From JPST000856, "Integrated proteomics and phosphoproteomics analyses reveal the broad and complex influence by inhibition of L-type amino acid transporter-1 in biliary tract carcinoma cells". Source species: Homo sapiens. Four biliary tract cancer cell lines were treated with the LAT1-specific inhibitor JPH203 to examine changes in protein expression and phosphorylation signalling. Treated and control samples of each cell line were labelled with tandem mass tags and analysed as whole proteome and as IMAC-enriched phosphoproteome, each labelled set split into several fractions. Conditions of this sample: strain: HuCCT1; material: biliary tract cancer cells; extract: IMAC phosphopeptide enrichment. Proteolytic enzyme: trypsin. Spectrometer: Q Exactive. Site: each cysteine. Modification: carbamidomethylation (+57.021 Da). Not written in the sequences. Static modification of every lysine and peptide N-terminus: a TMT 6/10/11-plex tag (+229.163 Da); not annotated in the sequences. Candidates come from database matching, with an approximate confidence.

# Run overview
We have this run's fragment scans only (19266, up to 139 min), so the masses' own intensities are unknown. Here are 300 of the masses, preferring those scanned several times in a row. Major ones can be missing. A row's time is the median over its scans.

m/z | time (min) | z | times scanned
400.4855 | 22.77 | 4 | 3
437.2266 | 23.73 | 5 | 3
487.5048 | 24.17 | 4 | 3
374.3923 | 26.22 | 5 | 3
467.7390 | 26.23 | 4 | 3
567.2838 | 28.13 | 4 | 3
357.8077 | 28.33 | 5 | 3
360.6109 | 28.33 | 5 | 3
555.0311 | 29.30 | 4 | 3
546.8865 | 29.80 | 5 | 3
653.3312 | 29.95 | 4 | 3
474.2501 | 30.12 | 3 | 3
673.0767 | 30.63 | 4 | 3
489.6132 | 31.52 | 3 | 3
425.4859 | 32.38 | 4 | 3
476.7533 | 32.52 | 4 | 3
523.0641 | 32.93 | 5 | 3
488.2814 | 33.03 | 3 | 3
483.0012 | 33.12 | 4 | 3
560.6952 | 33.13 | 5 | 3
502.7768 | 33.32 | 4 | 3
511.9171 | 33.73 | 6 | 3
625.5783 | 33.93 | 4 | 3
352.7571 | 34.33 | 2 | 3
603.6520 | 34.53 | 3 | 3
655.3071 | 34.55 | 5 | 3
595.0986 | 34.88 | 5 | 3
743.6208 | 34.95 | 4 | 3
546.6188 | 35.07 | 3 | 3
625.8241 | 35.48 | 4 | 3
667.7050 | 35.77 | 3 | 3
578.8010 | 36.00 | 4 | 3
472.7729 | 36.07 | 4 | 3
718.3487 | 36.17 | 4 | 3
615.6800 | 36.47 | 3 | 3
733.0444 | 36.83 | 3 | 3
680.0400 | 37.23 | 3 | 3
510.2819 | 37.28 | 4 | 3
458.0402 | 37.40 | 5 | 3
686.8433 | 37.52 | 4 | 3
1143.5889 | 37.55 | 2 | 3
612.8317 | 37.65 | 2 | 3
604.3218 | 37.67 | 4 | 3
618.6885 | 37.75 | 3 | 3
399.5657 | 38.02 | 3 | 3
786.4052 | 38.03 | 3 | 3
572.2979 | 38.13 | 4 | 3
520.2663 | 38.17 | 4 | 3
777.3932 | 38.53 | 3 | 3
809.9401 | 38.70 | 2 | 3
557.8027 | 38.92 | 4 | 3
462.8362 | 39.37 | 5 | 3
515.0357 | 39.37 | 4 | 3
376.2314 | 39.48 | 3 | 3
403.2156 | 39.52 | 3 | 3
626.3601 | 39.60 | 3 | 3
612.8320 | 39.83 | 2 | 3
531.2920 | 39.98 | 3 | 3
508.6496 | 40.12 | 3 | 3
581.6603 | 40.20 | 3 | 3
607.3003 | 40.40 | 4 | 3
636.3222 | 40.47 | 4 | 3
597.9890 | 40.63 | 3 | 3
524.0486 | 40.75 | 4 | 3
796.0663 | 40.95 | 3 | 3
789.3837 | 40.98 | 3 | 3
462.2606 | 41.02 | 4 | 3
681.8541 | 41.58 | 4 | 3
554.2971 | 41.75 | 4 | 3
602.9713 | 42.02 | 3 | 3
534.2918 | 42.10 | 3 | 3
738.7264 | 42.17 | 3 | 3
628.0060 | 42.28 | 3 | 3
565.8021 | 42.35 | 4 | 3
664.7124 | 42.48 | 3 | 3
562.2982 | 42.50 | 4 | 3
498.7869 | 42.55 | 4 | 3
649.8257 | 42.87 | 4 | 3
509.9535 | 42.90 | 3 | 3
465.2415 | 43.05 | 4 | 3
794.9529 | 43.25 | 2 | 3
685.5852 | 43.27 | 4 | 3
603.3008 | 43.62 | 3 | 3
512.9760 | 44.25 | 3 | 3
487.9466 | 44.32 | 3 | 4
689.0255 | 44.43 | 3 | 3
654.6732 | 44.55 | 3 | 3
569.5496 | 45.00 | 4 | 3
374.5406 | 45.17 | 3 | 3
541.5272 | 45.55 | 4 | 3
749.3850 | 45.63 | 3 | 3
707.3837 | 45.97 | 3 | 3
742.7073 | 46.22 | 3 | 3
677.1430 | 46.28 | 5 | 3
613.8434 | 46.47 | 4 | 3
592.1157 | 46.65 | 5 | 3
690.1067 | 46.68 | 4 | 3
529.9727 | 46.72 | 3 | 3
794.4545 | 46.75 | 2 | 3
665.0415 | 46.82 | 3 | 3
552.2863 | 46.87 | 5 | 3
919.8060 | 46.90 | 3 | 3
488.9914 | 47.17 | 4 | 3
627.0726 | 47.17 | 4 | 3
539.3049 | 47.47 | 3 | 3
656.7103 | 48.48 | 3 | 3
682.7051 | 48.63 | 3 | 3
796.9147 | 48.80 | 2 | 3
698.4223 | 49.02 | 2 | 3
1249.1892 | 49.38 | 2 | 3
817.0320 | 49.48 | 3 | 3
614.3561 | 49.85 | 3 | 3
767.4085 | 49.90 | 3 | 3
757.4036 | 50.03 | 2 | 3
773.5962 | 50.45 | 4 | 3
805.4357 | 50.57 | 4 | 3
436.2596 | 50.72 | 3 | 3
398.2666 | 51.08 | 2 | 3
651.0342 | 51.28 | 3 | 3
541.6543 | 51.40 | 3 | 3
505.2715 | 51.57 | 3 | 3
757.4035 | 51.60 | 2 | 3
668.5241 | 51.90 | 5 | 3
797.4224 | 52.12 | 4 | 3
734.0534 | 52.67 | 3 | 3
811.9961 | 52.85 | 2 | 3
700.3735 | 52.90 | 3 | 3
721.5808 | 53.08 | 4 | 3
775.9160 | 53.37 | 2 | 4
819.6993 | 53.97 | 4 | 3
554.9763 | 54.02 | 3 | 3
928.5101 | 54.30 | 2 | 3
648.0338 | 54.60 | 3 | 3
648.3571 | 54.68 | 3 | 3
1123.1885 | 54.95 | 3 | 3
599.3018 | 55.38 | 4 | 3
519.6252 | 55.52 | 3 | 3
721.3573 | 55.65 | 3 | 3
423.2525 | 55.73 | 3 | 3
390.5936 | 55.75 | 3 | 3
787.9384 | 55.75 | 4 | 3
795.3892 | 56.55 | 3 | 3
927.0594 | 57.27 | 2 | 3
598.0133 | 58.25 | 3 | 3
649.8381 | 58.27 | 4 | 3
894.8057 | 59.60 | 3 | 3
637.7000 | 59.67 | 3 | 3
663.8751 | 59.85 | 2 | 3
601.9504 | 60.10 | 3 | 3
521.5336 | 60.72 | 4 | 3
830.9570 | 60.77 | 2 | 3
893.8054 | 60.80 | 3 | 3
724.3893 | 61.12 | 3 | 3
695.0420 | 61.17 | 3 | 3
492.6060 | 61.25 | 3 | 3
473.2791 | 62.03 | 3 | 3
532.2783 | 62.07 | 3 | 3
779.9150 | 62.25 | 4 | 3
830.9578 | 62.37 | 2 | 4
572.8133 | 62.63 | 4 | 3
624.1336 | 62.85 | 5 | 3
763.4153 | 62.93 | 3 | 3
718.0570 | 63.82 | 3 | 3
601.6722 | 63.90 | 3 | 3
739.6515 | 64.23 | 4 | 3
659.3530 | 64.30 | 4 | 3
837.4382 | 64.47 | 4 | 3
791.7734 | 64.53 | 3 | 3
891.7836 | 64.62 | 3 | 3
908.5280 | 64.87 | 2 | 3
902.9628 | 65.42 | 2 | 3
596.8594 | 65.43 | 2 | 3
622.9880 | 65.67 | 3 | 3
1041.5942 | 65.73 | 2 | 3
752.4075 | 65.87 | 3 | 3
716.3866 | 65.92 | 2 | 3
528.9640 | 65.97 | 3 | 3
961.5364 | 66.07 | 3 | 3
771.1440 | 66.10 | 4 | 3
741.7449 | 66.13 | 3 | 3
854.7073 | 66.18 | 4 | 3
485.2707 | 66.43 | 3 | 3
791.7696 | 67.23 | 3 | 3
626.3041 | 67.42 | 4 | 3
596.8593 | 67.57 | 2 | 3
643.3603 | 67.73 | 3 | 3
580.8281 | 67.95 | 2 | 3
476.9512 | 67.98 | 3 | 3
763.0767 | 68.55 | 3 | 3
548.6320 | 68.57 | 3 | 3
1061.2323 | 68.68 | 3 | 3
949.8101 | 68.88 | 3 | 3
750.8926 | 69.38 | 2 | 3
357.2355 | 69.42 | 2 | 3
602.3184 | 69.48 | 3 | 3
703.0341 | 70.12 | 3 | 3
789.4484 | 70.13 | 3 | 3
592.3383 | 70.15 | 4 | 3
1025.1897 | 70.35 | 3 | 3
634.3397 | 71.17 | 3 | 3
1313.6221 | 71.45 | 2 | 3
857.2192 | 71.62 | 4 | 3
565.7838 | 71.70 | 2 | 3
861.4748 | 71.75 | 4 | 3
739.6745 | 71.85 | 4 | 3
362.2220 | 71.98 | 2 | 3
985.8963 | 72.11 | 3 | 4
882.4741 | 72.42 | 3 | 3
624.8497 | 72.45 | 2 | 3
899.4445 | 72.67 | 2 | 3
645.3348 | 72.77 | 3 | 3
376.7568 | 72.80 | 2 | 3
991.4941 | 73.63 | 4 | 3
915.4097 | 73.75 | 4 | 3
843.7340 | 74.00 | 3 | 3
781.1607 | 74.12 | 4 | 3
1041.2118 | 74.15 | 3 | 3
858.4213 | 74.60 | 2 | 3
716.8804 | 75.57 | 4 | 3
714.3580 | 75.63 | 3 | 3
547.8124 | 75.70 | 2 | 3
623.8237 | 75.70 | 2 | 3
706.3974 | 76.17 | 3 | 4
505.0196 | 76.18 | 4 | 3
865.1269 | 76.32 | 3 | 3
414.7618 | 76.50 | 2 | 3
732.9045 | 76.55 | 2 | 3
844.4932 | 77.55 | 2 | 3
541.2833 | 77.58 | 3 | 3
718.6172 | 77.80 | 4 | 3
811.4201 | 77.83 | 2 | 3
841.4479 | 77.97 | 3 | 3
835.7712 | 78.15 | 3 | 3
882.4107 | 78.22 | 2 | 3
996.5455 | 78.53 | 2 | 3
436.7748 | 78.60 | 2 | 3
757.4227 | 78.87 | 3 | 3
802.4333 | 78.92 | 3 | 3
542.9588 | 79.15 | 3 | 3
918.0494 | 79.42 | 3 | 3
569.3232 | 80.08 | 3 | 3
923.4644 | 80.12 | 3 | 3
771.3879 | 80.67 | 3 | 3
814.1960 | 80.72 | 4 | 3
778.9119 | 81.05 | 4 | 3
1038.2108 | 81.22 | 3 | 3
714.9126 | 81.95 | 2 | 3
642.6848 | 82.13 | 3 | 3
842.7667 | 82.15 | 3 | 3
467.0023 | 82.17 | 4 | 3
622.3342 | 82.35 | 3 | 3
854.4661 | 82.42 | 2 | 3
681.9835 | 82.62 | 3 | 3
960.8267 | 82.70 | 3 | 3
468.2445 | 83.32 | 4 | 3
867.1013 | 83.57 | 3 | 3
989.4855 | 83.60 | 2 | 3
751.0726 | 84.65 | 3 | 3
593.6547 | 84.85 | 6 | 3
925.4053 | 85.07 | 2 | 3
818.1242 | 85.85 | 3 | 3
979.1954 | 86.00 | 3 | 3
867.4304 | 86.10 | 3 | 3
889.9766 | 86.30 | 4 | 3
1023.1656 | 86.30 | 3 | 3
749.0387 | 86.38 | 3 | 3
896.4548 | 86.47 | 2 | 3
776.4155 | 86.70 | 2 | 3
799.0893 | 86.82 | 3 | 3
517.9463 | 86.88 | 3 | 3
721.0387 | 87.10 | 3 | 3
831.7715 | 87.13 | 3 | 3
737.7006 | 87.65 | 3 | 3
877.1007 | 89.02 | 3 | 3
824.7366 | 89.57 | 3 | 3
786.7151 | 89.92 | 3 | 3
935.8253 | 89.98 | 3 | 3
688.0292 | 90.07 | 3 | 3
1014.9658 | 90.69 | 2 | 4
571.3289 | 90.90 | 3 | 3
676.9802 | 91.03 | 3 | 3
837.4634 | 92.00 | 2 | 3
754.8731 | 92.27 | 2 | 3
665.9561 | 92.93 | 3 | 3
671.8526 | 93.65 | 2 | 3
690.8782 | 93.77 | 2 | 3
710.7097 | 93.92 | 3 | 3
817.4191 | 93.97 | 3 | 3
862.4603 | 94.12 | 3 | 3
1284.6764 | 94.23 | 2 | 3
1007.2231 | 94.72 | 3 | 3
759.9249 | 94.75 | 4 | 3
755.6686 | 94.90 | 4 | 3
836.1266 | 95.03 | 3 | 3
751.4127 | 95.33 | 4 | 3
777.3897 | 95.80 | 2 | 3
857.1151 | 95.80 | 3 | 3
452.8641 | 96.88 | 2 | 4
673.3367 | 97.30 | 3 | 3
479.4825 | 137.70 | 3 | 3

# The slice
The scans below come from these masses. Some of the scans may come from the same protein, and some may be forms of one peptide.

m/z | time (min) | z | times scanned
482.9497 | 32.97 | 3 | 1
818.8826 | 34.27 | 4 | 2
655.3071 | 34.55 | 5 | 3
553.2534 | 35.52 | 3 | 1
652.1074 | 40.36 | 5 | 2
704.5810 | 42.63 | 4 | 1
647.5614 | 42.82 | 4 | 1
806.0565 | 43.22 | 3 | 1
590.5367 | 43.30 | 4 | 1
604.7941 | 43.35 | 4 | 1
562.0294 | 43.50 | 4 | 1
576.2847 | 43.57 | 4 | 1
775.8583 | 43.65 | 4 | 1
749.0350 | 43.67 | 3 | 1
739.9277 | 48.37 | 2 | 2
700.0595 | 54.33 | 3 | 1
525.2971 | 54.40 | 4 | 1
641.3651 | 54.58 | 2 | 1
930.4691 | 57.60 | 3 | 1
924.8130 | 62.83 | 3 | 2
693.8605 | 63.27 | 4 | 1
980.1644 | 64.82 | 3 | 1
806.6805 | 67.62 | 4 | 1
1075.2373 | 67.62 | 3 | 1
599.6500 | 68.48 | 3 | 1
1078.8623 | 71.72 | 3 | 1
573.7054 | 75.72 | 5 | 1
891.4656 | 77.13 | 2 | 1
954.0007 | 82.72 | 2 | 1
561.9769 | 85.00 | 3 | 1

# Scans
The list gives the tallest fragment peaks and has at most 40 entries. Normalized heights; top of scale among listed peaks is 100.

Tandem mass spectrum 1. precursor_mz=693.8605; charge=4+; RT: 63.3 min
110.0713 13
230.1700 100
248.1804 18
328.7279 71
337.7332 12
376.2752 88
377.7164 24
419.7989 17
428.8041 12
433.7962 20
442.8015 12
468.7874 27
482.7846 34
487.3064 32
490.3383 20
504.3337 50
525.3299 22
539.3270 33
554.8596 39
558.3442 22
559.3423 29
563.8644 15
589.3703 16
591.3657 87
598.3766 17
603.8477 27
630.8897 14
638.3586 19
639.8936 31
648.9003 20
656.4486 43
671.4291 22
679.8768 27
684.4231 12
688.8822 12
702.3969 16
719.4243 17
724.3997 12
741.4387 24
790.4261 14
Assignment: KS(+79.97)PLIESTANMDNNQSQK (prob. 99%)
From: Protein phosphatase 1 regulatory subunit 12A (PPP1R12A, O14974)
What each peak is:
230.1700	intact tag
328.7279	b2-H3PO4++
376.2752	y1
377.7164	b2++
433.7962	b4-H3PO4++
482.7846	b4++
487.3064	y2-NH3
490.3383	b5-H3PO4++
504.3337	y2
539.3270	b5++
554.8596	b6-H3PO4++
591.3657	y3
598.3766	b7-H3PO4++
603.8477	b6++
638.3586	b7-H2O++
648.9003	b8-H3PO4++
656.4486	b2-H3PO4
684.4231	b9-H3PO4++
688.8822	b8-H2O++
702.3969	y4-NH3
719.4243	y4
724.3997	b9-H2O++
741.4387	b10-H3PO4++
790.4261	b10++

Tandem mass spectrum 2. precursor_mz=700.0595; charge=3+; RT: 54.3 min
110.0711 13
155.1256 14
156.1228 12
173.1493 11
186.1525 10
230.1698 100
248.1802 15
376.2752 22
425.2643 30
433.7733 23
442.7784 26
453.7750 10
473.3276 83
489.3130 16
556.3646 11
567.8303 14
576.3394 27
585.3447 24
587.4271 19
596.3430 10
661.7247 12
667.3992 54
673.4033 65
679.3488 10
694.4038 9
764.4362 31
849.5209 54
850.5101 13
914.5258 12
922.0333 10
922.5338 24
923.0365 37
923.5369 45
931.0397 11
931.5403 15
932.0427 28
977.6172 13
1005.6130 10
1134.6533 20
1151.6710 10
Assignment: KFDGVEGPRT(+79.97)PK (prob. 99%)
From: La-related protein 1 (LARP1, Q6PKG0)
What each peak is:
230.1698	intact tag
376.2752	y1
425.2643	b3++
433.7733	y6-H3PO4++
453.7750	b4++
473.3276	y2
556.3646	y3-H3PO4
567.8303	b6++
576.3394	y9-H3PO4++
587.4271	b1
596.3430	b7++
667.3992	parent-H3PO4+++
764.4362	b10-H3PO4++
849.5209	b3
977.6172	a5
1005.6130	b5
1134.6533	b6
1151.6710	y9-H3PO4

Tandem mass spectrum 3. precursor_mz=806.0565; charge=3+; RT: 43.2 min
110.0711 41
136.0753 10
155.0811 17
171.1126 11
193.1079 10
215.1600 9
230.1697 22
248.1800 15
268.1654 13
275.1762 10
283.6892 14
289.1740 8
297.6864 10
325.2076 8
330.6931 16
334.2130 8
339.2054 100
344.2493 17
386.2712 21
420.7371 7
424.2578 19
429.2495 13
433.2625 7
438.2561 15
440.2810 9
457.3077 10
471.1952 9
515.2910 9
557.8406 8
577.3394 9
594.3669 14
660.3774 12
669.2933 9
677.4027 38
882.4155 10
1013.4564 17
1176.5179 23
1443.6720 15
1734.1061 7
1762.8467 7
Assignment: RAHT(+79.97)PTPGIYMGRPTHSGGGG (prob. 98%)
From: Transformer-2 protein homolog alpha (TRA2A, Q13595)
What each peak is:
110.0711	immonium H
136.0753	immonium Y
155.0811	PG internal
171.1126	GI internal
230.1697	intact tag
268.1654	PGI internal
289.1740	b3-NH3++
297.6864	b3++
339.2054	b4-H3PO4++
386.2712	b1
438.2561	b6-H3PO4++
440.2810	b2-NH3
457.3077	b2
471.1952	y6
515.2910	b8-H3PO4++
577.3394	b3-NH3
594.3669	b3
669.2933	y8
677.4027	b4-H3PO4
882.4155	y10
1013.4564	y11
1176.5179	y12
1443.6720	y15

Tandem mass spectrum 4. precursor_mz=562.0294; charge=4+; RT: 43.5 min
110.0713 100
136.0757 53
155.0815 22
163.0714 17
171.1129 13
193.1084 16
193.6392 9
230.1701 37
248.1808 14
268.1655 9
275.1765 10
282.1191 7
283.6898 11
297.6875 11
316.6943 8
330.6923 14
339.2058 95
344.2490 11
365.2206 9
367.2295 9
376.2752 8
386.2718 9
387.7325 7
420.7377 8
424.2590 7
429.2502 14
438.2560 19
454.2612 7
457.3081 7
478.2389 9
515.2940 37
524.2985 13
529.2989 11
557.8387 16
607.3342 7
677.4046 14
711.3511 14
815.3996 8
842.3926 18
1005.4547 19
Compared with scan 3, this peptide measures about 171.06 Da lighter. Recurring here: scan 3's b1, b2 and b3++. Moved by the same mass: that scan's y10 to 711.3511 (y7 here), y11 to 842.3926 (y8 here), y12 to 1005.4547 (y9 here).
Assignment: RAHT(+79.97)PTPGIYMGRPTHSG (prob. 99%)
From: Transformer-2 protein homolog alpha (TRA2A, Q13595)
What each peak is:
110.0713	immonium H
136.0757	immonium Y
155.0815	PG internal
163.0714	y2
171.1129	GI internal
193.6392	b1++
230.1701	intact tag
268.1655	PGI internal
282.1191	y3-H2O
297.6875	b3++
339.2058	b4-H3PO4++
386.2718	b1
387.7325	b5-H3PO4++
438.2560	b6-H3PO4++
457.3081	b2
478.2389	b6-H2O++
515.2940	b8-H3PO4++
677.4046	b4-H3PO4
711.3511	y7
842.3926	y8
1005.4547	y9

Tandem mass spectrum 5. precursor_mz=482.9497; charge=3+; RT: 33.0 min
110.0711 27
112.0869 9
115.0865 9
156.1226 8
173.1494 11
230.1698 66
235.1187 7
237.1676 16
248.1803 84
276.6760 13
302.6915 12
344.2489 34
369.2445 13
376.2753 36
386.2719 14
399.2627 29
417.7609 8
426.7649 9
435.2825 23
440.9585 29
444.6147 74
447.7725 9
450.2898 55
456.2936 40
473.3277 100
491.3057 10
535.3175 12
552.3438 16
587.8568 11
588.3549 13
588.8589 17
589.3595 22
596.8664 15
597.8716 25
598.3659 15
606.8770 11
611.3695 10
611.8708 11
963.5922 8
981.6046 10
Assignment: RPS(+79.97)PARPK (prob. 99%)
From: La-related protein 1 (LARP1, Q6PKG0)
What each peak is:
112.0869	immonium R-NH3
230.1698	intact tag
237.1676	y2++
276.6760	b3-H3PO4++
376.2753	y1
386.2719	b1
399.2627	y5++
450.2898	parent-H3PO4+++
473.3277	y2
552.3438	b3-H3PO4
963.5922	y7-H3PO4

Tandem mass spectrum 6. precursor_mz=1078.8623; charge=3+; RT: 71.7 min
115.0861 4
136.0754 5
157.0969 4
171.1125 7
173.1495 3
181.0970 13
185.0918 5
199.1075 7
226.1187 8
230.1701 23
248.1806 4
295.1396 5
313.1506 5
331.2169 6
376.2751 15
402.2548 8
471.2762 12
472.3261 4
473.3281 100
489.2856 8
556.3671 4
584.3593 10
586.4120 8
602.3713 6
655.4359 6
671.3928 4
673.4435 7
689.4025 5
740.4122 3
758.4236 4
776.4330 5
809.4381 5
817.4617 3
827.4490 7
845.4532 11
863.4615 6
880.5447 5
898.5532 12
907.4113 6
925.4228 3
Assignment: TASISSSPSEGTPTVGSYGCT(+79.97)PQSLPK (prob. 30%) / TASISSS(+79.97)PSEGTPTVGSYGCTPQSLPK (prob. 20%) / TASISSSPSEGT(+79.97)PTVGSYGCTPQSLPK (prob. 20%) / TASISSSPS(+79.97)EGTPTVGSYGCTPQSLPK (prob. 5%)
From: La-related protein 1 (LARP1, Q6PKG0), if the peptide is right
What each peak is for the leading candidate:
136.0754	immonium Y
157.0969	VG internal
171.1125	TP-CO internal
181.0970	TP-H2O internal
185.0918	SP internal
199.1075	TP internal
226.1187	PQ internal
230.1701	intact tag
295.1396	PQS-H2O internal
313.1506	PQS internal
331.2169	b1
376.2751	y1
402.2548	b2
471.2762	b3-H2O
473.3281	y2
489.2856	b3
584.3593	b4-H2O
586.4120	y3
602.3713	b4
655.4359	y4-H2O
671.3928	b5-H2O
673.4435	y4
689.4025	b5
758.4236	b6-H2O
776.4330	b6
845.4532	b7-H2O
863.4615	b7
880.5447	y6-H2O
898.5532	y6

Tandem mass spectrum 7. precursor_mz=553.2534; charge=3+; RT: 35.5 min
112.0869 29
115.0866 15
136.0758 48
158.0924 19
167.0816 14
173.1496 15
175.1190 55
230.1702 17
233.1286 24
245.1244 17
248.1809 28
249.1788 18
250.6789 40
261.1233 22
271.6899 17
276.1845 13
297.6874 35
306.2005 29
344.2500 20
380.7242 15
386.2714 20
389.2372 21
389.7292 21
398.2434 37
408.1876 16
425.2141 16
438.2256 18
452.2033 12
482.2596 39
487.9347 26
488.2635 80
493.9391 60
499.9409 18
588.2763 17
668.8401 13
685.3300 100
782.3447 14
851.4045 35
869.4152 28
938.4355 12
Assignment: RRS(+79.97)PS(+79.97)PYYSR (prob. 99%)
From: Transformer-2 protein homolog alpha (TRA2A, Q13595) (or a close relative)
What each peak is:
112.0869	immonium R-NH3
136.0758	immonium Y
158.0924	y1-NH3
175.1190	y1
230.1702	intact tag
245.1244	y2-NH3
271.6899	b2++
306.2005	b3-H3PO4++
386.2714	b1
408.1876	y3-NH3
425.2141	y3
438.2256	b5-H3PO4++
588.2763	y4
685.3300	y5
851.4045	y7-H3PO4

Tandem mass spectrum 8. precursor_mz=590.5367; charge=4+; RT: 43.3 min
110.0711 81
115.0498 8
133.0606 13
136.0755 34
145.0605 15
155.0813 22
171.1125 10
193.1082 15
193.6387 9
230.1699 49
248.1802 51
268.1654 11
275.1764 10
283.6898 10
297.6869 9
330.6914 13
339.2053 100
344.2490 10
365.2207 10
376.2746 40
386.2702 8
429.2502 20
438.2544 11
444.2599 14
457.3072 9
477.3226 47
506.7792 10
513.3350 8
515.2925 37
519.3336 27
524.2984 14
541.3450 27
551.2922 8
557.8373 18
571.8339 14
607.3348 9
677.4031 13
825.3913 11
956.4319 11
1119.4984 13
Relative to scan 3, the neutral mass is about 57.03 Da lighter. The peaks in common include that scan's b1, b2 and b3++. Moved by the same mass: that scan's y10 to 825.3913 (y9 here), y11 to 956.4319 (y10 here), y12 to 1119.4984 (y11 here).
Assignment: RAHT(+79.97)PTPGIYMGRPTHSGGG (prob. 98%)
From: Transformer-2 protein homolog alpha (TRA2A, Q13595)
What each peak is:
110.0711	immonium H
115.0498	y2-H2O
133.0606	y2
136.0755	immonium Y
145.0605	SG internal
155.0813	PG internal
171.1125	GI internal
193.6387	b1++
230.1699	intact tag
268.1654	PGI internal
297.6869	b3++
339.2053	b4-H3PO4++
386.2702	b1
438.2544	b6-H3PO4++
457.3072	b2
515.2925	b8-H3PO4++
571.8339	b9-H3PO4++
677.4031	b4-H3PO4
825.3913	y9
956.4319	y10
1119.4984	y11

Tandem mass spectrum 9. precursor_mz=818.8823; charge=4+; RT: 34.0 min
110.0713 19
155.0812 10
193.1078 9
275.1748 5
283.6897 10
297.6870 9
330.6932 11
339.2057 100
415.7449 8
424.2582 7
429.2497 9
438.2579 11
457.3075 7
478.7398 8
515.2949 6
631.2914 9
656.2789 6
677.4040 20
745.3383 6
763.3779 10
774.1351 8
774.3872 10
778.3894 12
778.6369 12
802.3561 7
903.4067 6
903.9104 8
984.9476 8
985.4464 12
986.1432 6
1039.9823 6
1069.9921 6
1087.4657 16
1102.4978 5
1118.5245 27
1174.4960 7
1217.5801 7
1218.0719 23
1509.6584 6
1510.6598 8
Assignment: RAHT(+79.97)PTPGIYM(+15.99)GRPTHSGGGGGGGGGGGGGGGGR (prob. 85%)
From: Transformer-2 protein homolog alpha (TRA2A, Q13595)
What each peak is:
110.0713	immonium H
155.0812	PG internal
297.6870	b3++
339.2057	b4-H3PO4++
438.2579	b6-H3PO4++
457.3075	b2
515.2949	b8-H3PO4++
631.2914	y9
656.2789	y19++
677.4040	b4-H3PO4
745.3383	y11
802.3561	y12
1087.4657	y17
1174.4960	y18
1509.6584	y21
1510.6598	y21 13C

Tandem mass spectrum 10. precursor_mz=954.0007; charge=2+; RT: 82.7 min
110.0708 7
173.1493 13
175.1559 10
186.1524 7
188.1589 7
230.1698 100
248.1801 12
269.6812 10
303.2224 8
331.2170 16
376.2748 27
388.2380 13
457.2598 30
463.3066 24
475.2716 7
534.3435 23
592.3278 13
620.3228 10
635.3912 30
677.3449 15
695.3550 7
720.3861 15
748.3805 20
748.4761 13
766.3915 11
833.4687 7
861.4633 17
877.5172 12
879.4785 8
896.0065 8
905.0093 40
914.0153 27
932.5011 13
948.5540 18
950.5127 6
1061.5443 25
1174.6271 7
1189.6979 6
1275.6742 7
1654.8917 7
Assignment: TGS(+79.97)YGALAEITASK (prob. 99%)
From: Protein phosphatase 1 regulatory subunit 12A (PPP1R12A, O14974)
What each peak is:
230.1698	intact tag
303.2224	a1
331.2170	b1
376.2748	y1
388.2380	b2
457.2598	b3-H3PO4
463.3066	y2
534.3435	y3
620.3228	b4-H3PO4
635.3912	y4
677.3449	b5-H3PO4
748.3805	b6-H3PO4
748.4761	y5
861.4633	b7-H3PO4
877.5172	y6
905.0093	parent-H3PO4++
932.5011	b8-H3PO4
948.5540	y7
1061.5443	b9-H3PO4
1174.6271	b10-H3PO4
1189.6979	y10
1275.6742	b11-H3PO4

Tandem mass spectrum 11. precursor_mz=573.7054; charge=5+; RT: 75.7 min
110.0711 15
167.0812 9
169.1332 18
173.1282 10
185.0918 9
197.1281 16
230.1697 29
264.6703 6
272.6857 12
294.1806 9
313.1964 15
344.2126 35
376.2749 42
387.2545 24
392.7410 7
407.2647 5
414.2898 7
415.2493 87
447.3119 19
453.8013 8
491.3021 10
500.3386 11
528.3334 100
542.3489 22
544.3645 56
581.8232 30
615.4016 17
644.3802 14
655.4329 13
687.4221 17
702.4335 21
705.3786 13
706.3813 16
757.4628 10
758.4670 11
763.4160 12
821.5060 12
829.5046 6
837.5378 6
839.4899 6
Assignment: NALPPVLTTVN(+0.98)GQS(+79.97)PPEHSAPAK (prob. 40%) / NALPPVLTTVNGQS(+79.97)PPEHSAPAK selected as M+1 (prob. 30%) / NALPPVLT(+79.97)TVNGQSPPEHSAPAK selected as M+1 (prob. 10%) / NALPPVLTT(+79.97)VNGQSPPEHSAPAK selected as M+1 (prob. 10%)
From: La-related protein 1 (LARP1, Q6PKG0)
What each peak is for the leading candidate:
110.0711	immonium H
169.1332	PV-CO internal
197.1281	PV internal
230.1697	intact tag
272.6857	y3++
294.1806	PPV internal
344.2126	b1
376.2749	y1
387.2545	a2
407.2647	LPPV internal
415.2493	b2
447.3119	y2
500.3386	a3
528.3334	b3
544.3645	y3
581.8232	y9++
615.4016	y4
702.4335	y5
821.5060	b6
839.4899	y6

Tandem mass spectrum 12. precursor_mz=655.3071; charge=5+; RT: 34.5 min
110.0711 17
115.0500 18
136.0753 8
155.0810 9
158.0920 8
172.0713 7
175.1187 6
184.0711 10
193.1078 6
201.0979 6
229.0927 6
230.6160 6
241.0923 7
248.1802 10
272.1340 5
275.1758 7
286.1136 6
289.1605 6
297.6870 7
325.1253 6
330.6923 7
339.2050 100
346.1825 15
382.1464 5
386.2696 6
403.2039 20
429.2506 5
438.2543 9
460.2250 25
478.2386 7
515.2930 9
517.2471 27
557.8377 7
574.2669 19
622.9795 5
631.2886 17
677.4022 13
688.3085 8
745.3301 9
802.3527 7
Same neutral mass as scan 9, at another charge. Shared peaks include scan 9's b3++, y9, y11 and y12.
Assignment: RAHT(+79.97)PTPGIYM(+15.99)GRPTHSGGGGGGGGGGGGGGGGR (prob. 85%)
From: Transformer-2 protein homolog alpha (TRA2A, Q13595)
What each peak is:
110.0711	immonium H
115.0500	GG internal
136.0753	immonium Y
155.0810	PG internal
158.0920	y1-NH3
172.0713	GGG internal
175.1187	y1
229.0927	GGGG internal
230.6160	y6++
272.1340	y3-NH3
289.1605	y3
297.6870	b3++
339.2050	b4-H3PO4++
346.1825	y4
386.2696	b1
403.2039	y5
438.2543	b6-H3PO4++
460.2250	y6
478.2386	b6-H2O++
515.2930	b8-H3PO4++
517.2471	y7
574.2669	y8
631.2886	y9
677.4022	b4-H3PO4
688.3085	y10
745.3301	y11
802.3527	y12

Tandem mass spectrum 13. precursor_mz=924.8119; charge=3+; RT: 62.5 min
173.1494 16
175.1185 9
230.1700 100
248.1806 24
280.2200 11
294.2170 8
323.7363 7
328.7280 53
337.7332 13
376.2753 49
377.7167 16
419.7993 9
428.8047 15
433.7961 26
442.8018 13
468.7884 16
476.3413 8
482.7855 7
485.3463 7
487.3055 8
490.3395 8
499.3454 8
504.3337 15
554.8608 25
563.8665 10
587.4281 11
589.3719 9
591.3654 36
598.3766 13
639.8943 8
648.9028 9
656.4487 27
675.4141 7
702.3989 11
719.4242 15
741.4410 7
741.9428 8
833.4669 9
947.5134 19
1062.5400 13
Same neutral mass as scan 1, at another charge. Recurring here: that scan's b2++, b4++, y1, y2, y3 and y4.
Assignment: KS(+79.97)PLIESTANMDNNQSQK (prob. 99%)
From: Protein phosphatase 1 regulatory subunit 12A (PPP1R12A, O14974)
What each peak is:
230.1700	intact tag
294.2170	b1++
328.7280	b2-H3PO4++
376.2753	y1
377.7167	b2++
433.7961	b4-H3PO4++
482.7855	b4++
487.3055	y2-NH3
490.3395	b5-H3PO4++
504.3337	y2
554.8608	b6-H3PO4++
587.4281	b1
591.3654	y3
598.3766	b7-H3PO4++
648.9028	b8-H3PO4++
656.4487	b2-H3PO4
702.3989	y4-NH3
719.4242	y4
741.4410	b10-H3PO4++
741.9428	b10-H3PO4++ 13C
833.4669	y5
947.5134	y6
1062.5400	y7

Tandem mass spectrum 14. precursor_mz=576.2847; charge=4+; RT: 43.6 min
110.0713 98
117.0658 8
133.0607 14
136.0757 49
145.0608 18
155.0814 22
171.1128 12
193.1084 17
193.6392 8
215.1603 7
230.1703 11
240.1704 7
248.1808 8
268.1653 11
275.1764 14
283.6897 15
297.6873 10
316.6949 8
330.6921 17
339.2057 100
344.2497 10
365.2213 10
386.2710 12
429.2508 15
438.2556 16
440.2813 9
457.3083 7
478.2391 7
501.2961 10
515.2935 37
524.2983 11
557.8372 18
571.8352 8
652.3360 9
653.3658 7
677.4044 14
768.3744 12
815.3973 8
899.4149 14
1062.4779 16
Relative to scan 8, the neutral mass is about 57.01 Da lighter. Shared peaks include that scan's b1, b1++, b2, b3++ and y2. Moved by the same mass: scan 8's y9 to 768.3744 (y8 here), y10 to 899.4149 (y9 here), y11 to 1062.4779 (y10 here).
Assignment: RAHT(+79.97)PTPGIYMGRPTHSGG (prob. 80%)
From: Transformer-2 protein homolog alpha (TRA2A, Q13595), if the peptide is right
What each peak is:
110.0713	immonium H
117.0658	SG-CO internal
133.0607	y2
136.0757	immonium Y
145.0608	SG internal
155.0814	PG internal
171.1128	GI internal
193.6392	b1++
230.1703	intact tag
268.1653	PGI internal
297.6873	b3++
339.2057	b4-H3PO4++
386.2710	b1
438.2556	b6-H3PO4++
440.2813	b2-NH3
457.3083	b2
478.2391	b6-H2O++
515.2935	b8-H3PO4++
571.8352	b9-H3PO4++
653.3658	b10-H3PO4++
677.4044	b4-H3PO4
768.3744	y8
899.4149	y9
1062.4779	y10

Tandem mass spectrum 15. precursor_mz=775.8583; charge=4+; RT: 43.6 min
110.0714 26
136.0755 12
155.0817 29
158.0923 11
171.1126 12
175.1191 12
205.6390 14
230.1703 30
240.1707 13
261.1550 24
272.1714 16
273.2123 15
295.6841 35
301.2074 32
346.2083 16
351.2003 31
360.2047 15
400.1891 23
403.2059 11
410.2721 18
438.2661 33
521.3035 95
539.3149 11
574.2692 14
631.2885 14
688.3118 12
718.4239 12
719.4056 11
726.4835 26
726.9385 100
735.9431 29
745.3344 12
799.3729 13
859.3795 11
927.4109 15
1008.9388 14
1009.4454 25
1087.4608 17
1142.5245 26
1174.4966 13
Compared with scan 12, this peptide measures about 172.10 Da lighter. Shared peaks include that scan's y1, y5, y8, y9, y10 and y11.
Assignment: AHTPT(+79.97)PGIYMGRPTHSGGGGGGGGGGGGGGGGR (prob. 80%) / AHT(+79.97)PTPGIYMGRPTHSGGGGGGGGGGGGGGGGR (prob. 10%)
From: Transformer-2 protein homolog alpha (TRA2A, Q13595)
What each peak is for the leading candidate:
110.0714	immonium H
136.0755	immonium Y
155.0817	PG internal
158.0923	y1-NH3
171.1126	GI internal
175.1191	y1
230.1703	intact tag
261.1550	b3-H2O++
273.2123	a1
301.2074	b1
360.2047	b5-H3PO4++
400.1891	b5-H2O++
403.2059	y5
410.2721	a2
438.2661	b2
521.3035	b3-H2O
539.3149	b3
574.2692	y8
631.2885	y9
688.3118	y10
719.4056	b5-H3PO4
745.3344	y11
799.3729	b5-H2O
859.3795	y13
927.4109	y24++
1008.9388	y25++
1009.4454	y25++ 13C
1087.4608	y17
1142.5245	y28++
1174.4966	y18

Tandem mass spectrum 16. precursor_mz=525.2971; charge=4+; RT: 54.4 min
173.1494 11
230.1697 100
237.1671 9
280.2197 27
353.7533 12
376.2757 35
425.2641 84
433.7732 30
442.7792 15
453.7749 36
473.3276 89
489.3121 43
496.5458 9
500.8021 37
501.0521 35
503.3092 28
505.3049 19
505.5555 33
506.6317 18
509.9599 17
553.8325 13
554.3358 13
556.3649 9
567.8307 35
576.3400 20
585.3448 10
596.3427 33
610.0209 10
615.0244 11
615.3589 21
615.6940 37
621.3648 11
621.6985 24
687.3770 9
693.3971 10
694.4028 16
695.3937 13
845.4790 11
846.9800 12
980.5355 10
Same neutral mass as scan 2, at another charge and at about the same time. The peaks in common include that scan's b3++, b4++, b6++, b7++, y1 and y2.
Assignment: KFDGVEGPRT(+79.97)PK (prob. 99%)
From: La-related protein 1 (LARP1, Q6PKG0)
What each peak is:
230.1697	intact tag
237.1671	y2++
376.2757	y1
425.2641	b3++
433.7732	y6-H3PO4++
453.7749	b4++
473.3276	y2
500.8021	parent-H3PO4++++
501.0521	parent-H3PO4++++ 13C
503.3092	b5++
556.3649	y3-H3PO4
567.8307	b6++
576.3400	y9-H3PO4++
596.3427	b7++

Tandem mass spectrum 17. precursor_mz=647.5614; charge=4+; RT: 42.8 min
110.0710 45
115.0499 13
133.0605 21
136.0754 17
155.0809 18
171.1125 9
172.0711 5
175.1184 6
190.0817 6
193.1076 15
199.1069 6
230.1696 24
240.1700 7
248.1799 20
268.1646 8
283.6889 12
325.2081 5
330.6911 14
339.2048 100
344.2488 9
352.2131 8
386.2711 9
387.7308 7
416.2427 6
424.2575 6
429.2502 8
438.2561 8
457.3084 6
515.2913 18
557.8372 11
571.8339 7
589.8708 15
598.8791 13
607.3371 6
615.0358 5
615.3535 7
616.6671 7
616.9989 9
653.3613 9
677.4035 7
Relative to scan 8, this peptide measures about 228.10 Da heavier. Shared peaks include scan 8's b1, b2 and y2.
Assignment: RAHT(+79.97)PTPGIYMGRPTHSGGGGGGG (prob. 90%)
From: Transformer-2 protein homolog alpha (TRA2A, Q13595)
What each peak is:
110.0710	immonium H
115.0499	y2-H2O
133.0605	y2
136.0754	immonium Y
155.0809	PG internal
171.1125	GI internal
172.0711	y3-H2O
190.0817	y3
199.1069	PT internal
230.1696	intact tag
268.1646	PGI internal
339.2048	b4-H3PO4++
386.2711	b1
387.7308	b5-H3PO4++
438.2561	b6-H3PO4++
457.3084	b2
515.2913	b8-H3PO4++
571.8339	b9-H3PO4++
653.3613	b10-H3PO4++
677.4035	b4-H3PO4

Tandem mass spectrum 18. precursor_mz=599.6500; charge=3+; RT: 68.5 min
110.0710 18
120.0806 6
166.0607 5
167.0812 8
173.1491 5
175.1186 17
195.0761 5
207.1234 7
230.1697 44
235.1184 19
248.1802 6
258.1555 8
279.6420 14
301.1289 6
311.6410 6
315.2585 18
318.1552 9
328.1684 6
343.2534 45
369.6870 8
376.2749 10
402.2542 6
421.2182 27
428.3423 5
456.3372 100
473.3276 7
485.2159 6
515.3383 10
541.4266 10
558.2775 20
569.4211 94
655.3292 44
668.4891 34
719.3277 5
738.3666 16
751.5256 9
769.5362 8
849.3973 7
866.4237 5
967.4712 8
Assignment: ILIVTQT(+79.97)PHYM(+15.99)R (prob. 98%)
From: La-related protein 1 (LARP1, Q6PKG0)
What each peak is:
110.0710	immonium H
175.1186	y1
207.1234	PH-CO internal
230.1697	intact tag
235.1184	PH internal
258.1555	y2-CH4SO
279.6420	y4-CH4SO++
301.1289	HY internal
311.6410	y4++
315.2585	a1
343.2534	b1
421.2182	y3-CH4SO
428.3423	a2
456.3372	b2
485.2159	y3
541.4266	a3
558.2775	y4-CH4SO
569.4211	b3
655.3292	y5-CH4SO
668.4891	b4
719.3277	y5
751.5256	b5-H2O
769.5362	b5

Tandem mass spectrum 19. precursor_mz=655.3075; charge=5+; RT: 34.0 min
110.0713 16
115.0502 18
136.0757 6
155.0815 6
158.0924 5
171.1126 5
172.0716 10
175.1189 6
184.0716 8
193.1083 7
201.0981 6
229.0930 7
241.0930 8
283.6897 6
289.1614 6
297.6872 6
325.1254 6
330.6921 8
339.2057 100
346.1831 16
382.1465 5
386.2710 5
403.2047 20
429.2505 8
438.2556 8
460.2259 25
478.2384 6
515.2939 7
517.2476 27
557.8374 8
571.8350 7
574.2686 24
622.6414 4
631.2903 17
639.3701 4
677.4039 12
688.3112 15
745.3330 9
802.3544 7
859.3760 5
Same neutral mass as scan 9, at another charge and at about the same time. Recurring here: scan 9's b3++, y9, y11 and y12.
Assignment: RAHT(+79.97)PTPGIYM(+15.99)GRPTHSGGGGGGGGGGGGGGGGR (prob. 95%)
From: Transformer-2 protein homolog alpha (TRA2A, Q13595)
What each peak is:
110.0713	immonium H
115.0502	GG internal
136.0757	immonium Y
155.0815	PG internal
158.0924	y1-NH3
171.1126	GI internal
172.0716	GGG internal
175.1189	y1
229.0930	GGGG internal
289.1614	y3
297.6872	b3++
339.2057	b4-H3PO4++
346.1831	y4
386.2710	b1
403.2047	y5
438.2556	b6-H3PO4++
460.2259	y6
478.2384	b6-H2O++
515.2939	b8-H3PO4++
517.2476	y7
571.8350	b9-H3PO4++
574.2686	y8
631.2903	y9
677.4039	b4-H3PO4
688.3112	y10
745.3330	y11
802.3544	y12
859.3760	y13

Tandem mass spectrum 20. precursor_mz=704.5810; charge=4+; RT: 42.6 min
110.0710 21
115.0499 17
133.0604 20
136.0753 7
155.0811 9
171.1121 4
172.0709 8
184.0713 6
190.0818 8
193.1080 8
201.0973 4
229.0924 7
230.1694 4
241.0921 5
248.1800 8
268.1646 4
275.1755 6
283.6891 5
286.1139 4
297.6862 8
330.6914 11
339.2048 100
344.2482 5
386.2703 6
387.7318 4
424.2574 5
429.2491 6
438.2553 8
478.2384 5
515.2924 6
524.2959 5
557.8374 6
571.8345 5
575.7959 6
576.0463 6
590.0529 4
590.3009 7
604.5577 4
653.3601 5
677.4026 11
Relative to scan 17, the neutral mass is about 228.08 Da heavier. Shared peaks include scan 17's b1, y2 and y3.
Assignment: RAHT(+79.97)PTPGIYMGRPTHSGGGGGGGGGGG (prob. 70%)
From: Transformer-2 protein homolog alpha (TRA2A, Q13595), if the peptide is right
What each peak is:
110.0710	immonium H
115.0499	y2-H2O
133.0604	y2
136.0753	immonium Y
155.0811	PG internal
171.1121	GI internal
172.0709	y3-H2O
190.0818	y3
229.0924	y4-H2O
230.1694	intact tag
268.1646	PGI internal
297.6862	b3++
339.2048	b4-H3PO4++
386.2703	b1
387.7318	b5-H3PO4++
438.2553	b6-H3PO4++
478.2384	b6-H2O++
515.2924	b8-H3PO4++
571.8345	b9-H3PO4++
653.3601	b10-H3PO4++
677.4026	b4-H3PO4

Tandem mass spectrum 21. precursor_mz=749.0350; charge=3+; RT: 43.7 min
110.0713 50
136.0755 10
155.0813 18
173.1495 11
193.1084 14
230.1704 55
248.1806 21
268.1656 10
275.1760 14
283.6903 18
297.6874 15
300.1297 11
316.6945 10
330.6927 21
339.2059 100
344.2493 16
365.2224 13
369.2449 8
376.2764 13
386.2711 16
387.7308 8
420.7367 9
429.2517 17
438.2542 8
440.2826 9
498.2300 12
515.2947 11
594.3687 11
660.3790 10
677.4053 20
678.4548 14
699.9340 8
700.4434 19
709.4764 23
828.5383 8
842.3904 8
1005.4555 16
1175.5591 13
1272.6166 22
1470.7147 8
The same neutral mass as scan 4, in a different charge state and at about the same time. The peaks in common include scan 4's b1, b3++, y8 and y9.
Assignment: RAHT(+79.97)PTPGIYMGRPTHSG (prob. 99%)
From: Transformer-2 protein homolog alpha (TRA2A, Q13595)
What each peak is:
110.0713	immonium H
136.0755	immonium Y
155.0813	PG internal
230.1704	intact tag
268.1656	PGI internal
297.6874	b3++
300.1297	y3
339.2059	b4-H3PO4++
386.2711	b1
387.7308	b5-H3PO4++
438.2542	b6-H3PO4++
440.2826	b2-NH3
498.2300	y5
515.2947	b8-H3PO4++
594.3687	b3
677.4053	b4-H3PO4
842.3904	y8
1005.4555	y9
1175.5591	y11
1272.6166	y12
1470.7147	y14

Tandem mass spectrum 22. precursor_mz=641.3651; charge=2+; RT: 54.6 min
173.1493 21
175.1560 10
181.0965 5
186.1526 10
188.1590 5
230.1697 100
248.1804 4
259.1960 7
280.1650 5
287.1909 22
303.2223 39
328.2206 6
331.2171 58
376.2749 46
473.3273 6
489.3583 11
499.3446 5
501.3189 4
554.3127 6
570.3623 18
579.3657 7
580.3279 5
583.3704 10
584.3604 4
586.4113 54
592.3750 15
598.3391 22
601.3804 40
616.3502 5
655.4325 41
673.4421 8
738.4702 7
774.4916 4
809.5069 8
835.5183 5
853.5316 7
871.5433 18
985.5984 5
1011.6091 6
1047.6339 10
Assignment: T(+79.97)PTSPIK (prob. 90%)
From: Protein phosphatase 1 regulatory subunit 12A (PPP1R12A, O14974) (or a close relative)
What each peak is:
230.1697	intact tag
328.2206	y4-H2O++
376.2749	y1
489.3583	y2
586.4113	y3
592.3750	parent-H3PO4++
598.3391	b4-H3PO4
655.4325	y4-H2O
673.4421	y4
774.4916	y5
853.5316	y6-H2O
871.5433	y6

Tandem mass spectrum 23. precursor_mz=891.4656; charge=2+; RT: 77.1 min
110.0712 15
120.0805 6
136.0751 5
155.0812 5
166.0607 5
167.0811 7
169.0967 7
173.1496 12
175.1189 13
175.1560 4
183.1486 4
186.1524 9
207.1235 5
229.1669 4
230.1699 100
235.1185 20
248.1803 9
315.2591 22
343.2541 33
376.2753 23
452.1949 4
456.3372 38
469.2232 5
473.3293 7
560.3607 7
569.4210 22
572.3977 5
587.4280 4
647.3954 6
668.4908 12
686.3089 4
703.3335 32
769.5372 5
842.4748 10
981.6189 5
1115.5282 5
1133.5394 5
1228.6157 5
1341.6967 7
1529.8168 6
Compared with scan 18, this peptide measures about 15.01 Da lighter. The peaks in common include scan 18's b1, b2, b3, b4, b5 and y1.
Assignment: ILIVTQ(+0.98)T(+79.97)PHYMR (prob. 90%)
From: La-related protein 1 (LARP1, Q6PKG0)
What each peak is:
110.0712	immonium H
136.0751	immonium Y
175.1189	y1
207.1235	PH-CO internal
230.1699	intact tag
235.1185	PH internal
315.2591	a1
343.2541	b1
452.1949	y3-NH3
456.3372	b2
469.2232	y3
569.4210	b3
668.4908	b4
686.3089	y5-NH3
703.3335	y5
769.5372	b5
842.4748	parent-H3PO4++
981.6189	b7-H3PO4
1115.5282	y9-H3PO4
1228.6157	y10-H3PO4
1341.6967	y11-H3PO4

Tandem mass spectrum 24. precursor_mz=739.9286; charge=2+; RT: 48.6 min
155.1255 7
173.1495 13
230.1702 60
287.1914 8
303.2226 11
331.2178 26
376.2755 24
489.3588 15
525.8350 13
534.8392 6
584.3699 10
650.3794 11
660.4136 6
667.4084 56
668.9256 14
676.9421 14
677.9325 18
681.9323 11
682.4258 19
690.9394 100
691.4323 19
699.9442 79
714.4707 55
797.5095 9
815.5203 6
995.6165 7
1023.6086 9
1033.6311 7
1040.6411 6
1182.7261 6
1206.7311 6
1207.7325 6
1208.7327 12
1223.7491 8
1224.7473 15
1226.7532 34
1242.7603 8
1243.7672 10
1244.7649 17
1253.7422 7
Assignment: TPRT(+79.97)PQLK (prob. 99%)
From: La-related protein 1 (LARP1, Q6PKG0)
What each peak is:
230.1702	intact tag
303.2226	a1
331.2178	b1
376.2755	y1
489.3588	y2
525.8350	y7-H3PO4++
584.3699	b3
667.4084	b4-H3PO4
690.9394	parent-H3PO4++
714.4707	y4
797.5095	y5-H3PO4

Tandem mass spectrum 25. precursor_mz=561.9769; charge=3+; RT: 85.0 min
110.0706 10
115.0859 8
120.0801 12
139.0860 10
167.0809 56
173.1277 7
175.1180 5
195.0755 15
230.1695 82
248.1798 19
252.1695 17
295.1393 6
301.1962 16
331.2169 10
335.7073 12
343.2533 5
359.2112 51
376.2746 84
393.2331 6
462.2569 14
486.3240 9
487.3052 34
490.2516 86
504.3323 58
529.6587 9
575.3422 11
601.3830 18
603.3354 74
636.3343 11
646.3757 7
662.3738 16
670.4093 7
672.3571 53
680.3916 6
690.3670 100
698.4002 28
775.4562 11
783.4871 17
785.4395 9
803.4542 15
Assignment: EMISLLS(+79.97)PQK (prob. 99%)
From: Afadin- and alpha-actinin-binding protein (SSX2IP, Q9Y2D8)
What each peak is:
230.1695	intact tag
301.1962	y3++
331.2169	a1
335.7073	y4-H3PO4++
359.2112	b1
376.2746	y1
462.2569	a2
486.3240	y2-H2O
487.3052	y2-NH3
490.2516	b2
504.3323	y2
575.3422	a3
601.3830	y3
603.3354	b3
662.3738	a4
670.4093	y4-H3PO4
672.3571	b4-H2O
690.3670	b4
775.4562	a5
783.4871	y5-H3PO4
785.4395	b5-H2O
803.4542	b5

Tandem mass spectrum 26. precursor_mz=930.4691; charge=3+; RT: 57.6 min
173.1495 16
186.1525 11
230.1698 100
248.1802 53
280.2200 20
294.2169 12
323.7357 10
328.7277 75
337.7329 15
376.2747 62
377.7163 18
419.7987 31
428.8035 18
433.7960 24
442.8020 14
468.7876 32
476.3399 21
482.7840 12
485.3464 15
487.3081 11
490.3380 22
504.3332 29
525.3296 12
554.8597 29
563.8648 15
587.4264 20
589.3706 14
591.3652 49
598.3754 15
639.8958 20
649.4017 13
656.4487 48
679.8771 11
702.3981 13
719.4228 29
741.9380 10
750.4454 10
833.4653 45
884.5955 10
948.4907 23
Assignment: KS(+79.97)PLIESTANM(+15.99)DNNQSQK selected as M+1 (prob. 95%)
From: Protein phosphatase 1 regulatory subunit 12A (PPP1R12A, O14974)
What each peak is:
230.1698	intact tag
294.2169	b1++
328.7277	b2-H3PO4++
376.2747	y1
377.7163	b2++
433.7960	b4-H3PO4++
482.7840	b4++
487.3081	y2-NH3
490.3380	b5-H3PO4++
504.3332	y2
554.8597	b6-H3PO4++
587.4264	b1
591.3652	y3
598.3754	b7-H3PO4++
656.4487	b2-H3PO4
702.3981	y4-NH3
719.4228	y4
833.4653	y5

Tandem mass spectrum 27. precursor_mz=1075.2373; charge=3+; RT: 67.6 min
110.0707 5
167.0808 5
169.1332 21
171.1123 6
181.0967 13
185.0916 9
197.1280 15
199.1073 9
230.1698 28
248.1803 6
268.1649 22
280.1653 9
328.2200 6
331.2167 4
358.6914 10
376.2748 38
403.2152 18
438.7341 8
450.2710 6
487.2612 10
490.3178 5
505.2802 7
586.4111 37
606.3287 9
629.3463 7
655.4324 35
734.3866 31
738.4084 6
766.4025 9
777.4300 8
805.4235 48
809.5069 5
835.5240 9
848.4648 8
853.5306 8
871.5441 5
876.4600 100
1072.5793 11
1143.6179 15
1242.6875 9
Assignment: TSSTQAAPVAVTTPTVSSGQATPTS(+79.97)PIK (prob. 70%) / TSSTQAAPVAVTTPTVSSGQAT(+79.97)PTSPIK (prob. 10%) / TSSTQAAPVAVTT(+79.97)PTVSSGQATPTSPIK (prob. 5%)
From: Protein phosphatase 1 regulatory subunit 12A (PPP1R12A, O14974)
What each peak is for the leading candidate:
169.1332	PV-CO internal
171.1123	VA internal
181.0967	TP-H2O internal
197.1280	PV internal
199.1073	TP internal
230.1698	intact tag
268.1649	APV internal
328.2200	y4-H3PO4++
331.2167	b1
376.2748	y1
505.2802	b3
586.4111	y3
606.3287	b4
655.4324	y4-H3PO4
734.3866	b5
777.4300	a6
805.4235	b6
848.4648	a7
853.5306	y6-H3PO4
876.4600	b7
1072.5793	b9
1143.6179	b10
1242.6875	b11

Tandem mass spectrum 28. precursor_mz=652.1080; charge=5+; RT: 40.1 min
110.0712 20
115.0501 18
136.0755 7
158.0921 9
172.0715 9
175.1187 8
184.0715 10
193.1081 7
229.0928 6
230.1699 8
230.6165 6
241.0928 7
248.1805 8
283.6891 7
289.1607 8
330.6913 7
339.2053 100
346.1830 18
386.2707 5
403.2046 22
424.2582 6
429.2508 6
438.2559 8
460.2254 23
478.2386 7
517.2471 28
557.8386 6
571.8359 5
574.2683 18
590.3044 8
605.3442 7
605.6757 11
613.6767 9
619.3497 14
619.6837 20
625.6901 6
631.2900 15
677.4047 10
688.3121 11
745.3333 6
Compared with scan 12, the neutral mass is about 16.00 Da lighter. Shared peaks include that scan's y5, y6, y6++, y7, y8, y9, y10 and y11.
Assignment: RAHT(+79.97)PTPGIYMGRPTHSGGGGGGGGGGGGGGGGR (prob. 85%)
From: Transformer-2 protein homolog alpha (TRA2A, Q13595)
What each peak is:
110.0712	immonium H
115.0501	GG internal
136.0755	immonium Y
158.0921	y1-NH3
172.0715	GGG internal
175.1187	y1
229.0928	GGGG internal
230.1699	intact tag
230.6165	y6++
289.1607	y3
339.2053	b4-H3PO4++
346.1830	y4
386.2707	b1
403.2046	y5
438.2559	b6-H3PO4++
460.2254	y6
478.2386	b6-H2O++
517.2471	y7
571.8359	b9-H3PO4++
574.2683	y8
631.2900	y9
677.4047	b4-H3PO4
688.3121	y10
745.3333	y11

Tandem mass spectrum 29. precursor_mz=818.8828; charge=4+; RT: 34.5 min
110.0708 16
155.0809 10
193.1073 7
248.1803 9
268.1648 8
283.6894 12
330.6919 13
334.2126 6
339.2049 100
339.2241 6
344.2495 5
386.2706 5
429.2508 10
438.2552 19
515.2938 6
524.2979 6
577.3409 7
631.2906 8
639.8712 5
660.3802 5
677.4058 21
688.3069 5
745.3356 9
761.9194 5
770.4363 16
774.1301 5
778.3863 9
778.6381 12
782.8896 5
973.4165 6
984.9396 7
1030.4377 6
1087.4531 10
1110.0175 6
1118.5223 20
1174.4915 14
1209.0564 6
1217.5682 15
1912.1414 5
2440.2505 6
Same neutral mass as scan 19, in a different charge state and at about the same time. Recurring here: that scan's b1, y9, y10 and y11.
Assignment: RAHT(+79.97)PTPGIYM(+15.99)GRPTHSGGGGGGGGGGGGGGGGR (prob. 85%)
From: Transformer-2 protein homolog alpha (TRA2A, Q13595)
What each peak is:
110.0708	immonium H
155.0809	PG internal
268.1648	PGI internal
339.2049	b4-H3PO4++
386.2706	b1
438.2552	b6-H3PO4++
515.2938	b8-H3PO4++
577.3409	b3-NH3
631.2906	y9
677.4058	b4-H3PO4
688.3069	y10
745.3356	y11
973.4165	y15
1030.4377	y16
1087.4531	y17
1174.4915	y18

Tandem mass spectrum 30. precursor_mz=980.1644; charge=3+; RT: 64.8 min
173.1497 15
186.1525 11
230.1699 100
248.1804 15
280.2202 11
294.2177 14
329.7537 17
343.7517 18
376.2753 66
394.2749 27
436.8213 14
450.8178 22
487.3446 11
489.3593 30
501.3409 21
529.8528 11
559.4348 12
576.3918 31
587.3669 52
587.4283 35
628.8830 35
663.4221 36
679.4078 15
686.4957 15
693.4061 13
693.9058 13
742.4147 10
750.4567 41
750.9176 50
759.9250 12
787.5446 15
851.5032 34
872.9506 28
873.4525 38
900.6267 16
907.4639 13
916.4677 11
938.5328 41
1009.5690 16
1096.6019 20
Assignment: KVTLTGDT(+79.97)EDEDSASTSSSLK (prob. 99%)
From: Bromodomain adjacent to zinc finger domain protein 2B (BAZ2B, Q9UIF8)
What each peak is:
230.1699	intact tag
294.2177	b1++
343.7517	b2++
376.2753	y1
394.2749	b3++
450.8178	b4++
489.3593	y2
501.3409	b5++
529.8528	b6++
559.4348	a1
576.3918	y3
587.3669	b7++
587.4283	b1
628.8830	b8-H3PO4++
663.4221	y4
686.4957	b2
693.4061	b9-H3PO4++
693.9058	b9-H3PO4++ 13C
750.4567	y5
750.9176	b10-H3PO4++
787.5446	b3
851.5032	y6
872.9506	b12-H3PO4++
873.4525	b12-H3PO4++ 13C
900.6267	b4
916.4677	b13-H3PO4++
938.5328	y7
1009.5690	y8
1096.6019	y9

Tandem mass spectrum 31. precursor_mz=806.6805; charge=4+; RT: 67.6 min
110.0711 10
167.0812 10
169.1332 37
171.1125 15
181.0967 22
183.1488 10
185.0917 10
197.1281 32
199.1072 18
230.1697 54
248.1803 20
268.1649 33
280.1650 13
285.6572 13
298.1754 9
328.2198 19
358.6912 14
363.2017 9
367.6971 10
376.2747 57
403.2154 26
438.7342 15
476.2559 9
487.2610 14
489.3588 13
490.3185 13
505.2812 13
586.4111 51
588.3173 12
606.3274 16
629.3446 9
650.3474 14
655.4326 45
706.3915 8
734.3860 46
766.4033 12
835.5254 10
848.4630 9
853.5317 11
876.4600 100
Against scan 22, the neutral mass is about 1941.98 Da heavier. Shared peaks include that scan's y1, y2 and y3.
Assignment: TSSTQAAPVAVTTPTVSSGQATPTS(+79.97)PIK (prob. 90%)
From: Protein phosphatase 1 regulatory subunit 12A (PPP1R12A, O14974)
What each peak is:
169.1332	PV-CO internal
171.1125	VA internal
181.0967	TP-H2O internal
197.1281	PV internal
199.1072	TP internal
230.1697	intact tag
268.1649	APV internal
280.1650	PTV-H2O internal
298.1754	PTV internal
328.2198	y4-H3PO4++
376.2747	y1
476.2559	y6++
489.3588	y2
505.2812	b3
586.4111	y3
588.3173	b4-H2O
606.3274	b4
655.4326	y4-H3PO4
706.3915	a5
734.3860	b5
848.4630	a7
853.5317	y6-H3PO4
876.4600	b7

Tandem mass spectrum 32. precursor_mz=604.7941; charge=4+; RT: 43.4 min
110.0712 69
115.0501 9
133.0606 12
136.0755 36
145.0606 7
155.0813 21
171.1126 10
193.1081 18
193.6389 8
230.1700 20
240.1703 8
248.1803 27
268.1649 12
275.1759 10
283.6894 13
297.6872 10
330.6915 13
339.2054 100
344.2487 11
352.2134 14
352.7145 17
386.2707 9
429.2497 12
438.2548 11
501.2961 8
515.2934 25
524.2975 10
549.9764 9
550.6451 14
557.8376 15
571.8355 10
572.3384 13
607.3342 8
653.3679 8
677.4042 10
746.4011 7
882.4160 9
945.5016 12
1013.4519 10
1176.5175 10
The same neutral mass as scan 3, at another charge and at about the same time. Recurring here: that scan's b1, b3++, y10, y11 and y12.
Assignment: RAHT(+79.97)PTPGIYMGRPTHSGGGG (prob. 90%)
From: Transformer-2 protein homolog alpha (TRA2A, Q13595)
What each peak is:
110.0712	immonium H
115.0501	y2-H2O
133.0606	y2
136.0755	immonium Y
145.0606	SG internal
155.0813	PG internal
171.1126	GI internal
193.6389	b1++
230.1700	intact tag
268.1649	PGI internal
297.6872	b3++
339.2054	b4-H3PO4++
386.2707	b1
438.2548	b6-H3PO4++
515.2934	b8-H3PO4++
571.8355	b9-H3PO4++
572.3384	b9-H3PO4++ 13C
653.3679	b10-H3PO4++
677.4042	b4-H3PO4
882.4160	y10
1013.4519	y11
1176.5175	y12

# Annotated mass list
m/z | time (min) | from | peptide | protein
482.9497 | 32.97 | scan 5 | RPS(+79.97)PARPK | LARP1
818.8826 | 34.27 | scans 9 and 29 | RAHT(+79.97)PTPGIYM(+15.99)GRPTHSGGGGGGGGGGGGGGGGR | TRA2A
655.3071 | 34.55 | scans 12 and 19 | RAHT(+79.97)PTPGIYM(+15.99)GRPTHSGGGGGGGGGGGGGGGGR | TRA2A
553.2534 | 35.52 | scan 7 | RRS(+79.97)PS(+79.97)PYYSR | TRA2A (or a close relative)
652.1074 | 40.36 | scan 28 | RAHT(+79.97)PTPGIYMGRPTHSGGGGGGGGGGGGGGGGR | TRA2A
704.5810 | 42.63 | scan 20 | RAHT(+79.97)PTPGIYMGRPTHSGGGGGGGGGGG (uncertain) | TRA2A, if the peptide is right
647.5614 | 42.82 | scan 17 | RAHT(+79.97)PTPGIYMGRPTHSGGGGGGG | TRA2A
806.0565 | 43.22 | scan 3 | RAHT(+79.97)PTPGIYMGRPTHSGGGG | TRA2A
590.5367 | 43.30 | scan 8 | RAHT(+79.97)PTPGIYMGRPTHSGGG | TRA2A
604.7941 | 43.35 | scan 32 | RAHT(+79.97)PTPGIYMGRPTHSGGGG | TRA2A
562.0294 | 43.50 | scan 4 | RAHT(+79.97)PTPGIYMGRPTHSG | TRA2A
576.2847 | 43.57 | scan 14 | RAHT(+79.97)PTPGIYMGRPTHSGG (uncertain) | TRA2A, if the peptide is right
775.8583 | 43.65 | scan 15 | AHTPT(+79.97)PGIYMGRPTHSGGGGGGGGGGGGGGGGR (site uncertain) | TRA2A
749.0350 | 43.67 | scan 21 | RAHT(+79.97)PTPGIYMGRPTHSG | TRA2A
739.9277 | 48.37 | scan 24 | TPRT(+79.97)PQLK | LARP1
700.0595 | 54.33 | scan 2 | KFDGVEGPRT(+79.97)PK | LARP1
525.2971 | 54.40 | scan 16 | KFDGVEGPRT(+79.97)PK | LARP1
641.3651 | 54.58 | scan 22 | T(+79.97)PTSPIK | PPP1R12A (or a close relative)
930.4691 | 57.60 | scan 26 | KS(+79.97)PLIESTANM(+15.99)DNNQSQK selected as M+1 | PPP1R12A
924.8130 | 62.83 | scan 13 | KS(+79.97)PLIESTANMDNNQSQK | PPP1R12A
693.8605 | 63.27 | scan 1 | KS(+79.97)PLIESTANMDNNQSQK | PPP1R12A
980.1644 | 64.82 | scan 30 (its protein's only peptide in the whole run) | KVTLTGDT(+79.97)EDEDSASTSSSLK | BAZ2B (rests on one peptide)
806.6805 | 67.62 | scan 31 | TSSTQAAPVAVTTPTVSSGQATPTS(+79.97)PIK | PPP1R12A
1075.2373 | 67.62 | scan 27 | TSSTQAAPVAVTTPTVSSGQATPTS(+79.97)PIK (site uncertain) | PPP1R12A
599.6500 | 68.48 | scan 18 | ILIVTQT(+79.97)PHYM(+15.99)R | LARP1
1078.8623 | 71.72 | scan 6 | TASISSSPSEGTPTVGSYGCT(+79.97)PQSLPK (only a guess) | LARP1, if the peptide is right
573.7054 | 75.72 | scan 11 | NALPPVLTTVN(+0.98)GQS(+79.97)PPEHSAPAK (modification uncertain) | LARP1
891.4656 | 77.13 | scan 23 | ILIVTQ(+0.98)T(+79.97)PHYMR | LARP1
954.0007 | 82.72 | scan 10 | TGS(+79.97)YGALAEITASK | PPP1R12A
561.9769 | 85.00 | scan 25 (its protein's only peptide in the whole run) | EMISLLS(+79.97)PQK | SSX2IP (rests on one peptide)

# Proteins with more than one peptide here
- Scans 1, 10, 13, 22, 26, 27 and 31: 4 peptides of Protein phosphatase 1 regulatory subunit 12A (PPP1R12A, O14974). These scans cover residues 298-315, 385-412 and 443-456 of its 1030 residues. 1 of the peptides could also come from a close relative.
- Scans 2, 5, 11, 16, 18, 23 and 24: 5 peptides of La-related protein 1 (LARP1, Q6PKG0). These scans cover residues 130-152, 367-378, 565-572, 643-654 and 785-792 of its 1096 residues. Scan 6 may belong here too.
- Scans 3, 4, 7, 8, 9, 12, 15, 17, 19, 21, 28, 29 and 32: 7 peptides of Transformer-2 protein homolog alpha (TRA2A, Q13595). These scans cover residues 199-232 and 258-267 of its 282 residues. 1 of the peptides could also come from a close relative. Scans 14 and 20 may belong here too.